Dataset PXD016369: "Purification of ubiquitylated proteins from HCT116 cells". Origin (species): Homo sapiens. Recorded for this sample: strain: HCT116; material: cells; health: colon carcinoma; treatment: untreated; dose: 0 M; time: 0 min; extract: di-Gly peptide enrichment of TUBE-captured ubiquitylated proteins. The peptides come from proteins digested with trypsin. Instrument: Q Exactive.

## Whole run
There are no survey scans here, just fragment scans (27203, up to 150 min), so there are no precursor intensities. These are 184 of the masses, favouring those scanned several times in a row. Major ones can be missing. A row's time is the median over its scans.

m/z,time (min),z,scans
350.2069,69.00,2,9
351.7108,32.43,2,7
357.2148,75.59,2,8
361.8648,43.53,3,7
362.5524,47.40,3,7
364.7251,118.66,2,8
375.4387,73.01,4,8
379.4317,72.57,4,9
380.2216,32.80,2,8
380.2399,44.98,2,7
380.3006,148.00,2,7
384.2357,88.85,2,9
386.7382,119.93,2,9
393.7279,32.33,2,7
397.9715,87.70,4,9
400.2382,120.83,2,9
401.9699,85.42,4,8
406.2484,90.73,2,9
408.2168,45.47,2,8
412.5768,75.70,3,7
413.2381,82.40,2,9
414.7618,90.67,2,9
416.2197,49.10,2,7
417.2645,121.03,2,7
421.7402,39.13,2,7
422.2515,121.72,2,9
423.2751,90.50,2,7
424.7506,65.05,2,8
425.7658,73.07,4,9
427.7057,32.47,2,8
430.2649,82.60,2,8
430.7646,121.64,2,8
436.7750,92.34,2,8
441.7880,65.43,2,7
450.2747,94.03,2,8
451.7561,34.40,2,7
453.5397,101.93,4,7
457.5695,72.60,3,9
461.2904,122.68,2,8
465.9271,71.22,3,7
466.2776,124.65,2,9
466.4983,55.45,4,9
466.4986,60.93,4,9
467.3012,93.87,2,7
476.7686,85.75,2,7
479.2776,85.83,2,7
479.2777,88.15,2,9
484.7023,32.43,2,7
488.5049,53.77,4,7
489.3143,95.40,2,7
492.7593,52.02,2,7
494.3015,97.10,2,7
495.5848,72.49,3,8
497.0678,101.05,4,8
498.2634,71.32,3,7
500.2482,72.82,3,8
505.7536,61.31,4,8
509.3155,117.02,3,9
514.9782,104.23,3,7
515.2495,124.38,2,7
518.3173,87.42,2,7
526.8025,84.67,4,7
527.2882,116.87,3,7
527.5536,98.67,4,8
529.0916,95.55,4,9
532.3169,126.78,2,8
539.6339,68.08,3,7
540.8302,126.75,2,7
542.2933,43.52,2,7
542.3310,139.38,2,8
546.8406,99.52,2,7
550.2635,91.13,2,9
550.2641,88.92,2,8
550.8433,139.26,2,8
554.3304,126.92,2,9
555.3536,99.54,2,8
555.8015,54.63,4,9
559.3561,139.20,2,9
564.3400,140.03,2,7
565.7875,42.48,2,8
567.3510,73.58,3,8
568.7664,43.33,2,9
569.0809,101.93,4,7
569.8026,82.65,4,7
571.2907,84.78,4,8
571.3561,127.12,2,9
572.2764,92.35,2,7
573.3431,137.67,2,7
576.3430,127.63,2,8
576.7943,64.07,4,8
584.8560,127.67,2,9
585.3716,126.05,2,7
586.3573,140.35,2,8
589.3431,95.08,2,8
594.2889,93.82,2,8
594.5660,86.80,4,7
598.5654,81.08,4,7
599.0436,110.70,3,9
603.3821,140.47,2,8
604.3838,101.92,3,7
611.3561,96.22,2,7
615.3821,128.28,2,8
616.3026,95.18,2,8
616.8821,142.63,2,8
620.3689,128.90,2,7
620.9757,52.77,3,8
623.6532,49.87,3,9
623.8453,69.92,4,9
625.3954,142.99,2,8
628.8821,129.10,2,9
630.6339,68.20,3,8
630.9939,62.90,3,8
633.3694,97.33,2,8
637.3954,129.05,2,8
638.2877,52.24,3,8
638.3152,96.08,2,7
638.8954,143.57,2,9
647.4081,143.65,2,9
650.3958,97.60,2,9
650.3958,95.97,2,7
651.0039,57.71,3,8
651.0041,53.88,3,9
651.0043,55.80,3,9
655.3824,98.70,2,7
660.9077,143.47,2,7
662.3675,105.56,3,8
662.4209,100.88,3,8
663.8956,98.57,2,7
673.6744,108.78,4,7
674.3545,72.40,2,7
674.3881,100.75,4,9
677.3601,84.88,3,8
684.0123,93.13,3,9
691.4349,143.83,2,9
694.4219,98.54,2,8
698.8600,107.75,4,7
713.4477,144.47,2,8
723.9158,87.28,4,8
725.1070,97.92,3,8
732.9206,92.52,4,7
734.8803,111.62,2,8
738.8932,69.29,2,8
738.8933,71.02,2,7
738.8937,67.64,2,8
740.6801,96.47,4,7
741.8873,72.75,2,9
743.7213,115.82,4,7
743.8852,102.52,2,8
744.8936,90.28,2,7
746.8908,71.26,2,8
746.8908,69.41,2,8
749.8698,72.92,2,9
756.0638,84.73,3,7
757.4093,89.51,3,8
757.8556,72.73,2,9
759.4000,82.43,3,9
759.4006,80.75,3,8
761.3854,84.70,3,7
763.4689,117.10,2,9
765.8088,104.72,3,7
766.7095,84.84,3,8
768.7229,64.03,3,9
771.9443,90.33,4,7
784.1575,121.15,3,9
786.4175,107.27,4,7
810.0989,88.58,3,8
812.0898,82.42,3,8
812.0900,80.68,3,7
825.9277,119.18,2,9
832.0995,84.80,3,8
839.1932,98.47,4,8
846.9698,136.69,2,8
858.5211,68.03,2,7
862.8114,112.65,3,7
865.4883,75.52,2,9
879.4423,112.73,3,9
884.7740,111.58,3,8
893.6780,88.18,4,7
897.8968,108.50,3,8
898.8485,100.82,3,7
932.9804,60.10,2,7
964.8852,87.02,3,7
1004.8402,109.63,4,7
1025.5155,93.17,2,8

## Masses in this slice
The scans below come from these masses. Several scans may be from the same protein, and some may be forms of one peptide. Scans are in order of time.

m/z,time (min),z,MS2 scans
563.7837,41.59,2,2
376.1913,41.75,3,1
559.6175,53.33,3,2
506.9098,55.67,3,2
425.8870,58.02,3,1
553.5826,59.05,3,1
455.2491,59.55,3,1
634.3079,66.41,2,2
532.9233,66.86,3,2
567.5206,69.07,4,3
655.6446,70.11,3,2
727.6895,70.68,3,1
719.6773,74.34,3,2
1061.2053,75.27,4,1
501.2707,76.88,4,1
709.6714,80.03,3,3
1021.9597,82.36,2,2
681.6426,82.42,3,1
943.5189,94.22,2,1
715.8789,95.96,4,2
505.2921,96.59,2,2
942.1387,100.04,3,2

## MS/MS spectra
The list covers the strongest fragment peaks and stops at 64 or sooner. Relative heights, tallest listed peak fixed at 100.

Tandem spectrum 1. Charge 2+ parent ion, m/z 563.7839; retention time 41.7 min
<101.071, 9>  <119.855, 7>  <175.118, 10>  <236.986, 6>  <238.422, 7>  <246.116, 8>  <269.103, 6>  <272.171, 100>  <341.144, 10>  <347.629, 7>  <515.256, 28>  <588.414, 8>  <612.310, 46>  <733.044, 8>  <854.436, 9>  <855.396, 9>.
Sequence: GSQK[GG]PQDPR (near certain)
Fragment annotation:
  101.071 imm. Q
  175.118 y1
  272.171 y2
  341.144 internal-PQD
  515.256 b4
  612.310 b5
  854.436 y6
  855.396 b7

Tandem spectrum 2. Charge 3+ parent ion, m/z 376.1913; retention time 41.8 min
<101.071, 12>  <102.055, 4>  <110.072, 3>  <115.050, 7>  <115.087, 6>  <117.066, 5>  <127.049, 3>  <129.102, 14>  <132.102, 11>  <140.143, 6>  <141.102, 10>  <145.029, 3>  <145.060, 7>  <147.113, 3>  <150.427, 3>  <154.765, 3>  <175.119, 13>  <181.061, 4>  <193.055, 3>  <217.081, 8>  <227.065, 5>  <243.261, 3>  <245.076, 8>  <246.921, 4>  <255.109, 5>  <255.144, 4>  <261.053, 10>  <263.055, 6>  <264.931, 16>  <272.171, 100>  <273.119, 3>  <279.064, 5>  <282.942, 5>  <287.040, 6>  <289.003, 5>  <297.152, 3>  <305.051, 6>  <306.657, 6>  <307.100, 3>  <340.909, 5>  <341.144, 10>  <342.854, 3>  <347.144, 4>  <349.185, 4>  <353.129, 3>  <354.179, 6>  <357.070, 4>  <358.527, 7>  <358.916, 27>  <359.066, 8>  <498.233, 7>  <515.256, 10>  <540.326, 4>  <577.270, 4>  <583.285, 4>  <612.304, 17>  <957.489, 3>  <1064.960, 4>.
Same neutral mass as scan 1, at another charge and at about the same time. Recurring here: scan 1's b4, b5, y1 and y2.
Sequence: GSQK[GG]PQDPR (near certain)
Fragment annotation:
  101.071 imm. Q
  117.066 a2
  127.049 b2-H2O
  145.060 b2
  175.119 y1
  255.109 b3-H2O
  255.144 y2-NH3
  272.171 y2
  273.119 b3
  306.657 b5++
  341.144 internal-PQD
  498.233 b4-NH3
  515.256 b4
  583.285 internal-K[GG]PQD
  612.304 b5

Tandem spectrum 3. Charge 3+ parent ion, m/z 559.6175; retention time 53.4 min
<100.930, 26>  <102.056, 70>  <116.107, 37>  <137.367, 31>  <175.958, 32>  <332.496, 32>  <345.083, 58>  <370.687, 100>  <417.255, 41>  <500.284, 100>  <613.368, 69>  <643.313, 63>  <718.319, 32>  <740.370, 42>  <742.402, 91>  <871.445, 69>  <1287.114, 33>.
Sequence: TRLELEENQM[Oxidation]K[GG]R (very likely)
Fragment annotation:
  102.056 imm. E
  417.255 y2
  500.284 b4
  613.368 b5
  742.402 b6
  871.445 b7

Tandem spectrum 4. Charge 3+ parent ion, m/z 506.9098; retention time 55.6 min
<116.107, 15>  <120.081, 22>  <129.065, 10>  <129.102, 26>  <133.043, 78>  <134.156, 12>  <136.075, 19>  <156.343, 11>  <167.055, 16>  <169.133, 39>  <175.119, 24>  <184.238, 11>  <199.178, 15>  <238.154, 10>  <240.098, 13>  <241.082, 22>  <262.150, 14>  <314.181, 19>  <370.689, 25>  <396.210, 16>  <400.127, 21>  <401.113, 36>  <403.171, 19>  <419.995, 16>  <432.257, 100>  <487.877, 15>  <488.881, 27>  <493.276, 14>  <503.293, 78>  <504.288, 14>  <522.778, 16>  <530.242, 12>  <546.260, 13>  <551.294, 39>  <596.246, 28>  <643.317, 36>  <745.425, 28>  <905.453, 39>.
Sequence: QEC[Carbamidomethyl]PVC[Carbamidomethyl]K[GG]AGISR (near certain)
Fragment annotation:
  129.065 internal-AG
  133.043 imm. C(cam)
  175.119 y1
  240.098 b2-H2O
  241.082 b2-NH3
  262.150 y2
  314.181 internal-K[GG]A
  400.127 b3-H2O
  401.113 b3-NH3
  432.257 y4
  503.293 y5
  551.294 y9++
  596.246 b5-H2O
  745.425 y6
  905.453 y7

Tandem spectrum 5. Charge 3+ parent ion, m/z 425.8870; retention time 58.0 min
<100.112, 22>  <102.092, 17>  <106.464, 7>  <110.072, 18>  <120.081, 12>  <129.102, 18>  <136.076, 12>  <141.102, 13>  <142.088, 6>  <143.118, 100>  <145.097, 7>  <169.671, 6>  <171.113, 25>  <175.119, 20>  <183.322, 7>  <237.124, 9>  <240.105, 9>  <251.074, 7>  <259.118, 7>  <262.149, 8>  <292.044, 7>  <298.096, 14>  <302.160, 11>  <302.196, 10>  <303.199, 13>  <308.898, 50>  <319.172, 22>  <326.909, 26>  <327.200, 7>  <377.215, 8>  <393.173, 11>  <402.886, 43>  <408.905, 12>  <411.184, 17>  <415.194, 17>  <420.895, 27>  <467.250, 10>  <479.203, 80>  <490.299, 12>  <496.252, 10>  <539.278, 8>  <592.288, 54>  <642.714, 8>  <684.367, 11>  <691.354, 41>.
Sequence: GLDGK[GG]VIC[Carbamidomethyl]GSR (near certain)
Fragment annotation:
  143.118 a2
  171.113 b2
  175.119 y1
  240.105 y4++
  262.149 y2
  319.172 y3
  415.194 internal-DGK[GG]
  467.250 y7++
  479.203 y4
  592.288 y5
  684.367 b6
  691.354 y6

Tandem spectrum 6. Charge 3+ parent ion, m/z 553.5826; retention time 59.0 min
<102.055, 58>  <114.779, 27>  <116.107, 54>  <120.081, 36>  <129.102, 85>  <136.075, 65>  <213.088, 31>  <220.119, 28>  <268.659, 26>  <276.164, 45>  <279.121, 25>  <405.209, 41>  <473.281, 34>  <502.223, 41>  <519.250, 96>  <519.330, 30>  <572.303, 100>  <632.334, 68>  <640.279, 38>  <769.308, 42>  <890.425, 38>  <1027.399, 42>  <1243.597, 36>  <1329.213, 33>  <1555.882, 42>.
Sequence: K[GG]SM[Oxidation]YEEEINETR (near certain)
Fragment annotation:
  102.055 imm. E
  136.075 imm. Y
  276.164 y2
  405.209 y3
  502.223 y4-NH3
  519.250 y4
  632.334 y5
  640.279 b4
  769.308 b5
  890.425 y7
  1027.399 b7

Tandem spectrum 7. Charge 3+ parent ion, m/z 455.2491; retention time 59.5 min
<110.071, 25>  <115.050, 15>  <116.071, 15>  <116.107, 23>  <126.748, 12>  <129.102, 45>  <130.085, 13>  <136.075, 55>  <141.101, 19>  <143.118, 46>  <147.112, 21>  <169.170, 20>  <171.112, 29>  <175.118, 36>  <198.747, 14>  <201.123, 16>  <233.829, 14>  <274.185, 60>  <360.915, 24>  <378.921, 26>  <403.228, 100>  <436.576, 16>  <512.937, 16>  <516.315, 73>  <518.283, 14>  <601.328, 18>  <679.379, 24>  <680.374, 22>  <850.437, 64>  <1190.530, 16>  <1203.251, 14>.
Sequence: VATK[GG]GNYIEVR (near certain)
Fragment annotation:
  136.075 imm. Y
  143.118 a2
  171.112 b2
  175.118 y1
  274.185 y2
  403.228 y3
  516.315 y4
  679.379 y5
  850.437 y7

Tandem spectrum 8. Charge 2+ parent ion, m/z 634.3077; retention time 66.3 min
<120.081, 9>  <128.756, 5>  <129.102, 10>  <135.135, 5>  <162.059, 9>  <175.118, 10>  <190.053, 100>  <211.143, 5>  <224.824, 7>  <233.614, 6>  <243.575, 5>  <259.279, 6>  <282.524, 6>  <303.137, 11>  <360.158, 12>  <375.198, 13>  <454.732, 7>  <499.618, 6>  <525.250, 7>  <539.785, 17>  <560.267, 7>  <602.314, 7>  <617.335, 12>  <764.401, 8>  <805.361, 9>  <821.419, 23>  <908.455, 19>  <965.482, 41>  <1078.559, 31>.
Sequence: [Acetyl]-M[Oxidation]LGSGFK[GG]AER (near certain)
Fragment annotation:
  120.081 imm. F
  162.059 a1
  175.118 y1
  190.053 b1
  303.137 b2
  360.158 b3
  375.198 y3
  454.732 y7++
  539.785 y9++
  617.335 y4
  764.401 y5
  821.419 y6
  908.455 y7
  965.482 y8
  1078.559 y9

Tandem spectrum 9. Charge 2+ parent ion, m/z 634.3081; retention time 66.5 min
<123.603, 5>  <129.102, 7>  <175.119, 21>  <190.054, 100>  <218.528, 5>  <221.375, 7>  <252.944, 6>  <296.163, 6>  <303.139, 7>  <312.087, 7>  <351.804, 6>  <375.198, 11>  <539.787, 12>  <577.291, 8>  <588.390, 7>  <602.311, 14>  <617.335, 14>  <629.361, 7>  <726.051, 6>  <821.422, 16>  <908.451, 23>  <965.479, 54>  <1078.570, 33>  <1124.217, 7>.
Same precursor as scan 8 and at about the same time. The peaks in common include scan 8's y1, y3, y4, y6, y7, y8, y9 and y9++.
Sequence: [Acetyl]-M[Oxidation]LGSGFK[GG]AER (near certain)
Fragment annotation:
  175.119 y1
  190.054 b1
  296.163 b3-CH4SO
  303.139 b2
  375.198 y3
  539.787 y9++
  602.311 parent-CH4SO++
  617.335 y4
  821.422 y6
  908.451 y7
  965.479 y8
  1078.570 y9

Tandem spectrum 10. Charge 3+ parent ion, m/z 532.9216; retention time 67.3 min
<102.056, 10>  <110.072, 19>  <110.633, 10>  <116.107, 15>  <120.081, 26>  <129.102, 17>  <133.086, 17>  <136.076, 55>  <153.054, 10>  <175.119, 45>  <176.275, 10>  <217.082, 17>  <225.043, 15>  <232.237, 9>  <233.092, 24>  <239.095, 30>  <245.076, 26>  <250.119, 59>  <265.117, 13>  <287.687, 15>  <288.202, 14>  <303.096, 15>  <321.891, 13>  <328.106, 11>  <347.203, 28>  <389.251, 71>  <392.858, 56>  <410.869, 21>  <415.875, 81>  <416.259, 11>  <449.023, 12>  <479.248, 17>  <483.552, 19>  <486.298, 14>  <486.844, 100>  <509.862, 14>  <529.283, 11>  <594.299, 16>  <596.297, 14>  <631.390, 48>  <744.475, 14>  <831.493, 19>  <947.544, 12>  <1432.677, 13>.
Sequence: NYEDEDSLK[GG]TLR (near certain)
Fragment annotation:
  102.056 imm. E
  136.076 imm. Y
  175.119 y1
  250.119 a2
  288.202 y2
  389.251 y3
  416.259 y6++
  529.283 y8-H2O++
  631.390 y4
  744.475 y5
  831.493 y6

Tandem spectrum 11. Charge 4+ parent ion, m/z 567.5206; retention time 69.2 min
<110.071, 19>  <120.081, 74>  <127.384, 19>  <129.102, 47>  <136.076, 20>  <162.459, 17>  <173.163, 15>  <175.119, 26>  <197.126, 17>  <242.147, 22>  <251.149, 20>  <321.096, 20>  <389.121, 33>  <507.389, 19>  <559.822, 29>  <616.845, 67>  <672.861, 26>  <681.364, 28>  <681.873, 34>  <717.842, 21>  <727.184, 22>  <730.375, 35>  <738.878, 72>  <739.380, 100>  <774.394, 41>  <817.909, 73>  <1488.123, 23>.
Sequence: NNC[Carbamidomethyl]PFSADENYRPLAK[GG]TR (very likely)
Fragment annotation:
  120.081 imm. F
  136.076 imm. Y
  175.119 y1
  389.121 b3
  559.822 y8++
  616.845 y9++
  681.364 y10++
  738.878 y11++
  739.380 y11++ iso1
  774.394 y12++
  817.909 y13++

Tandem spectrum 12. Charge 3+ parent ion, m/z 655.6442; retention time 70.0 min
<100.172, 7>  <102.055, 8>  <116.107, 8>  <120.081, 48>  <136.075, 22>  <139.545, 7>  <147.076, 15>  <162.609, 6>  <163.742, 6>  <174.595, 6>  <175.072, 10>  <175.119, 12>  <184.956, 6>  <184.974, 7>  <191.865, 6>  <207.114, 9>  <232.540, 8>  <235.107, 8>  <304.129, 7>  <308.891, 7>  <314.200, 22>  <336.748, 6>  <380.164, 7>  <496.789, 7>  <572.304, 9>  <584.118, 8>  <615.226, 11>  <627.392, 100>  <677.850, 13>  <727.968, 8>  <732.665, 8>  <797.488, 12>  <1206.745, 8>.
Sequence: SSFSSDPDESEGIPLK[GG]R (very likely)
Fragment annotation:
  102.055 imm. E
  120.081 imm. F
  147.076 a2
  175.072 b2
  175.119 y1
  207.114 internal-SF-CO
  235.107 internal-SF
  304.129 b3-H2O
  314.200 y4++
  615.226 internal-PDESEG
  627.392 y4
  677.850 y11++
  797.488 y6

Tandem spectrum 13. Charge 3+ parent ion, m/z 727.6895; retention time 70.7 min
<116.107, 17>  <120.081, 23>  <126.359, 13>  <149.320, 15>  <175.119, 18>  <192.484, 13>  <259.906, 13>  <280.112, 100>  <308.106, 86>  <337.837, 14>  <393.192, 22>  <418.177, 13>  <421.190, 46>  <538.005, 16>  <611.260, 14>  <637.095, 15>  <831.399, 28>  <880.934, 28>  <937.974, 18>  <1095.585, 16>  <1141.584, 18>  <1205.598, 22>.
Sequence: C[Carbamidomethyl]FIVGADNVGSK[GG]QM[Oxidation]QQIR (very likely)
Fragment annotation:
  120.081 imm. F
  175.119 y1
  280.112 a2
  308.106 b2
  393.192 a3
  421.190 b3
  831.399 y14++
  880.934 y15++
  1205.598 y9

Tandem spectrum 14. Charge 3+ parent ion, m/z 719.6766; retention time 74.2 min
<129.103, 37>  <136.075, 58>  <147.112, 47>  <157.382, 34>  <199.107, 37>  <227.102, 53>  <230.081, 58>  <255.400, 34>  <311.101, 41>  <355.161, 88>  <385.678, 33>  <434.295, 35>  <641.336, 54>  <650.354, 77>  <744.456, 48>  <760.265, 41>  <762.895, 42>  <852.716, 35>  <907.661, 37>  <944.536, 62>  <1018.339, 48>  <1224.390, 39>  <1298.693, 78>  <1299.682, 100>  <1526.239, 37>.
Sequence: YM[Oxidation]SQM[Oxidation]SVPEQAELEK[GG]LK (very likely)
Fragment annotation:
  129.103 y1-H2O
  136.075 imm. Y
  147.112 y1
  311.101 b2
  355.161 internal-PEQ
  641.336 y10-NH3++
  744.456 y5
  760.265 b6
  944.536 y7
  1298.693 y10

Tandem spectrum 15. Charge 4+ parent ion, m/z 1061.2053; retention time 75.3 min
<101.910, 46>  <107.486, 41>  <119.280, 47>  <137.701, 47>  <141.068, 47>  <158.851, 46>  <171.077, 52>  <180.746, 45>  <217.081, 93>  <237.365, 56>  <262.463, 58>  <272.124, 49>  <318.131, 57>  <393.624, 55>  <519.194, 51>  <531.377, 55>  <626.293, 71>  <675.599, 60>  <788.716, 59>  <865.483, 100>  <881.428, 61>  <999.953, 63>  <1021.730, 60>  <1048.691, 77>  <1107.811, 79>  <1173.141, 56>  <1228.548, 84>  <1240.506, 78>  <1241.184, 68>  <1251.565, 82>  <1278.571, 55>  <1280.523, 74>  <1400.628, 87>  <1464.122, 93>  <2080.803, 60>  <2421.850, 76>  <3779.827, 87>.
Sequence: SETSTSDNTETYQENTSSSGHPTFK[GG]C[Carbamidomethyl]PLC[Carbamidomethyl]QESNFTR (toss-up)
Fragment annotation:
  217.081 b2
  318.131 b3
  626.293 y10++
  881.428 y7
  999.953 y15++
  1251.565 y10

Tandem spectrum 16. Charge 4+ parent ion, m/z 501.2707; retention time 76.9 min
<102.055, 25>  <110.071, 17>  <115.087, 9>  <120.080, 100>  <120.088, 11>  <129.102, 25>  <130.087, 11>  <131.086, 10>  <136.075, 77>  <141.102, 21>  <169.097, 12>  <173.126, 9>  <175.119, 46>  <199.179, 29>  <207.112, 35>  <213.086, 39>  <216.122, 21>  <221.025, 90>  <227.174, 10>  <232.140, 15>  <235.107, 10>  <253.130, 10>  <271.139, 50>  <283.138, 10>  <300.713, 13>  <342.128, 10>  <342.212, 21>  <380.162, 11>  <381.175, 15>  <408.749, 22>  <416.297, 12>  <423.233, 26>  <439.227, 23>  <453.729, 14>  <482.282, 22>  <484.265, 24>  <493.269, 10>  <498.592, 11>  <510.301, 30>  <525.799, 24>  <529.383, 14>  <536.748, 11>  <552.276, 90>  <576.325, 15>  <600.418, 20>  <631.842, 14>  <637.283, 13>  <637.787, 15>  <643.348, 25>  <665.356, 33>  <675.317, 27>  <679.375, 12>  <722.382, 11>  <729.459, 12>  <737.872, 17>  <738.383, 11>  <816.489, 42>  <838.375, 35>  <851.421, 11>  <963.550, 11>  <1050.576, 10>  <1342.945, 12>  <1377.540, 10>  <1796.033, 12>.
Sequence: VK[GG]PAPDETSFSEALLKR (near certain)
Fragment annotation:
  102.055 imm. E
  120.080 imm. F
  175.119 y1
  300.713 y5++
  342.128 internal-PDE
  342.212 b2
  381.175 internal-PAPD
  408.749 y7++
  416.297 y3
  482.282 y8++
  493.269 b4-NH3
  510.301 b4
  525.799 y9++
  529.383 y4
  576.325 y10++
  600.418 y5
  631.842 y11-H2O++
  722.382 b6
  729.459 y6
  737.872 y13-H2O++
  816.489 y7
  851.421 b7
  963.550 y8

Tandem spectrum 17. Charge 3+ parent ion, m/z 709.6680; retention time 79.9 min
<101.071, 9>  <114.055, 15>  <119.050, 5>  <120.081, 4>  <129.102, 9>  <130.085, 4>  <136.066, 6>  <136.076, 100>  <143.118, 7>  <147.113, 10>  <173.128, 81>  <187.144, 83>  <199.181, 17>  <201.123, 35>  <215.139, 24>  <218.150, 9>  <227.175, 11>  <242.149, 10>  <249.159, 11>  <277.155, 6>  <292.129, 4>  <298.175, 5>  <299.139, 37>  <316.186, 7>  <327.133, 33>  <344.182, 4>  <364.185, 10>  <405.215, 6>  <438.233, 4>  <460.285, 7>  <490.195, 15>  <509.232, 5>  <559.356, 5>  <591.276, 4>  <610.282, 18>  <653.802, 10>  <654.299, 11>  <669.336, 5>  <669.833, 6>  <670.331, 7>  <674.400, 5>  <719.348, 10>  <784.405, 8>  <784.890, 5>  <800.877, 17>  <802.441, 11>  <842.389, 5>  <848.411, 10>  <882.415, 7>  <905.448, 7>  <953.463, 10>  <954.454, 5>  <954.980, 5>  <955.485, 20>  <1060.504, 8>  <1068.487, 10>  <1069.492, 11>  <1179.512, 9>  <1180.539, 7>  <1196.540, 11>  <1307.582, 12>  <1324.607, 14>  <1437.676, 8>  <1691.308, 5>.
Sequence: no peptide assigned

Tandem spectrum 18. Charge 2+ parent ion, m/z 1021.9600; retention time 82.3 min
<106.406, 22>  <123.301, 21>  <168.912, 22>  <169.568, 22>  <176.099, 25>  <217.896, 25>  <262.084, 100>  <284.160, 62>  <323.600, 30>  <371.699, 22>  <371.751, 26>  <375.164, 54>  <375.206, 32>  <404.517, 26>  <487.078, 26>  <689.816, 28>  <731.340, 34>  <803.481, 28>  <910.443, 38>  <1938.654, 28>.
Sequence: TC[Carbamidomethyl]LLNETGDEPFQYK[GG]N (very likely)
Fragment annotation:
  262.084 b2
  375.164 b3
  375.206 y2
  731.340 b6
  910.443 y6

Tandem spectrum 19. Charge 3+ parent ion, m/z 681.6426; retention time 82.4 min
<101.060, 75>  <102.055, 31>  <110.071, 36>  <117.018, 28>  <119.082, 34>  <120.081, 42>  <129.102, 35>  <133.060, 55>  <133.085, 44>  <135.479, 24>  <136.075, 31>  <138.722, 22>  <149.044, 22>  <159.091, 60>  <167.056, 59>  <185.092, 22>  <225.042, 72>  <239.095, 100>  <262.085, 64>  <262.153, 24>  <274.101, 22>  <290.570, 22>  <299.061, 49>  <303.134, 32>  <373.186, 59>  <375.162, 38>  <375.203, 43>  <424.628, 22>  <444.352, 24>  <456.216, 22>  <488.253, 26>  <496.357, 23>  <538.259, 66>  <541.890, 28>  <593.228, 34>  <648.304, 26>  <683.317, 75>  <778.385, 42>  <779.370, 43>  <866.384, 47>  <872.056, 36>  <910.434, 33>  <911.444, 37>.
Same neutral mass as scan 18, at another charge and at about the same time. Shared peaks include scan 18's b2, y2 and y6.
Sequence: TC[Carbamidomethyl]LLNETGDEPFQYK[GG]N (very likely)
Fragment annotation:
  102.055 imm. E
  120.081 imm. F
  133.060 y1
  136.075 imm. Y
  262.085 b2
  274.101 internal-TGD
  373.186 internal-PFQ
  375.203 y2
  488.253 b4
  538.259 y3
  648.304 y4-H2O
  778.385 internal-PFQYK[GG]
  910.434 y6
  911.444 y6 iso1

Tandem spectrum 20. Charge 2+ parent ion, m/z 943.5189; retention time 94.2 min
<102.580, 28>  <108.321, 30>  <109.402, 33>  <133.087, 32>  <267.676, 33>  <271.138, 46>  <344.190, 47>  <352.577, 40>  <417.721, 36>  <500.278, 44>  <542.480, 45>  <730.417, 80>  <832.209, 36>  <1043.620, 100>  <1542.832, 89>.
Sequence: TK[GG]GVDEVTIVNILTNR (very likely)
Fragment annotation:
  344.190 b2
  500.278 b4
  730.417 y6
  1043.620 y9
  1542.832 y14

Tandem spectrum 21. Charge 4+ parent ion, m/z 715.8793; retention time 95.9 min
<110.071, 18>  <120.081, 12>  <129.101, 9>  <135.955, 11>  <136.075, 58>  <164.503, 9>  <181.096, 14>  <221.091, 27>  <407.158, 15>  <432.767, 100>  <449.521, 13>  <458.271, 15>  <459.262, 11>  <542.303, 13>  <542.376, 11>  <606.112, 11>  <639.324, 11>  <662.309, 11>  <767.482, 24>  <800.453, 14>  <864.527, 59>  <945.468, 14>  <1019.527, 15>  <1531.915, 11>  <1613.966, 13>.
Sequence: YGADVDAGSIVHAAQK[GG]LGEPPVLPVSR (toss-up)
Fragment annotation:
  110.071 imm. H
  136.075 imm. Y
  221.091 b2
  407.158 b4
  432.767 y8++
  458.271 y4
  767.482 y7
  864.527 y8

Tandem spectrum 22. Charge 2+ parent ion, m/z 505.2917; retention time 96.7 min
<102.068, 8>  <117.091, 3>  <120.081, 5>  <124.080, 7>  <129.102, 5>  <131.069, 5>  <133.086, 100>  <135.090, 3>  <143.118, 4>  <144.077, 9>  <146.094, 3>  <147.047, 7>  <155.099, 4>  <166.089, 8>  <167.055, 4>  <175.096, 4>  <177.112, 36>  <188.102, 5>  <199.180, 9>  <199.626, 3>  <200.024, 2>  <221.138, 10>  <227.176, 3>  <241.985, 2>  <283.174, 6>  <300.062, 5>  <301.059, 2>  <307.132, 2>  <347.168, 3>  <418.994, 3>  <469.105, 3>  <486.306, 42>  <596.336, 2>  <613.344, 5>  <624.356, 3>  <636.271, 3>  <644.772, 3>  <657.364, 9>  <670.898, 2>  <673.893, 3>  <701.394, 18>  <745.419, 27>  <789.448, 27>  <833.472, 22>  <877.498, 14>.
Sequence: unidentified

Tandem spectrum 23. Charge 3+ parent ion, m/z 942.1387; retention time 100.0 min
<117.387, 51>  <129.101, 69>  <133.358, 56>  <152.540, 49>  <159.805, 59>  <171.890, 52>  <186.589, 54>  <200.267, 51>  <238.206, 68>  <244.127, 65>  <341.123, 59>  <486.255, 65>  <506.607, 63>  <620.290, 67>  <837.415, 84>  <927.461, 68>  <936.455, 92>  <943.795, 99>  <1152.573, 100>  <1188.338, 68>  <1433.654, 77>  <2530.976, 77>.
Sequence: not identified

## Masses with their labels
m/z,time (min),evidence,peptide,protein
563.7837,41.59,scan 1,GSQK[GG]PQDPR,RNF5
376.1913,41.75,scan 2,GSQK[GG]PQDPR,RNF5
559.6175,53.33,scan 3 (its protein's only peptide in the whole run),TRLELEENQM[Oxidation]K[GG]R,ABCF2 (rests on one peptide)
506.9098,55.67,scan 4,QEC[Carbamidomethyl]PVC[Carbamidomethyl]K[GG]AGISR,RNF5
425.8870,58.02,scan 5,GLDGK[GG]VIC[Carbamidomethyl]GSR,SRSF7
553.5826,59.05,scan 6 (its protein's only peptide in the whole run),K[GG]SM[Oxidation]YEEEINETR,LMNB1 (rests on one peptide)
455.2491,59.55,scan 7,VATK[GG]GNYIEVR,ELFN2
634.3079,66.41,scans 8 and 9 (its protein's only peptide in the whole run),[Acetyl]-M[Oxidation]LGSGFK[GG]AER,IST1 (rests on one peptide)
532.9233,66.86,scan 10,NYEDEDSLK[GG]TLR,TOP2A
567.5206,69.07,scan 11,NNC[Carbamidomethyl]PFSADENYRPLAK[GG]TR,PCM1
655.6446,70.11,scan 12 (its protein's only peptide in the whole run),SSFSSDPDESEGIPLK[GG]R,MKI67 (rests on one peptide)
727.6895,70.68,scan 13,C[Carbamidomethyl]FIVGADNVGSK[GG]QM[Oxidation]QQIR,RPLP0 (or a close relative)
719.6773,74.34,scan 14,YM[Oxidation]SQM[Oxidation]SVPEQAELEK[GG]LK,PCM1
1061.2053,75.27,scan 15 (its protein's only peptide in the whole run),SETSTSDNTETYQENTSSSGHPTFK[GG]C[Carbamidomethyl]PLC[Carbamidomethyl]QESNFTR (uncertain),"RNF138, if the peptide is right (rests on one peptide)"
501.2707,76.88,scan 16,VK[GG]PAPDETSFSEALLKR,ILF2
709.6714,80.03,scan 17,unknown,-
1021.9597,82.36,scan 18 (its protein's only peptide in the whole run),TC[Carbamidomethyl]LLNETGDEPFQYK[GG]N,GLUL (rests on one peptide)
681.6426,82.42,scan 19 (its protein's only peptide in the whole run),TC[Carbamidomethyl]LLNETGDEPFQYK[GG]N,GLUL (rests on one peptide)
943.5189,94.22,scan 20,TK[GG]GVDEVTIVNILTNR,ANXA2
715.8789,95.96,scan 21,YGADVDAGSIVHAAQK[GG]LGEPPVLPVSR (uncertain),"ELFN2, if the peptide is right"
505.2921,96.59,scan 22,unknown,-
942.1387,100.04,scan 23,unknown,-

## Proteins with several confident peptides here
- Scans 1, 2 and 4: 2 peptides of E3 ubiquitin-protein ligase RNF5 (RNF5, Q99942). These scans cover residues 62-73 and 83-91 of its 180 residues.
- Scans 11 and 14: 2 peptides of Pericentriolar material 1 protein (PCM1, Q15154). These scans cover residues 88-104 and 955-972 of its 2024 residues.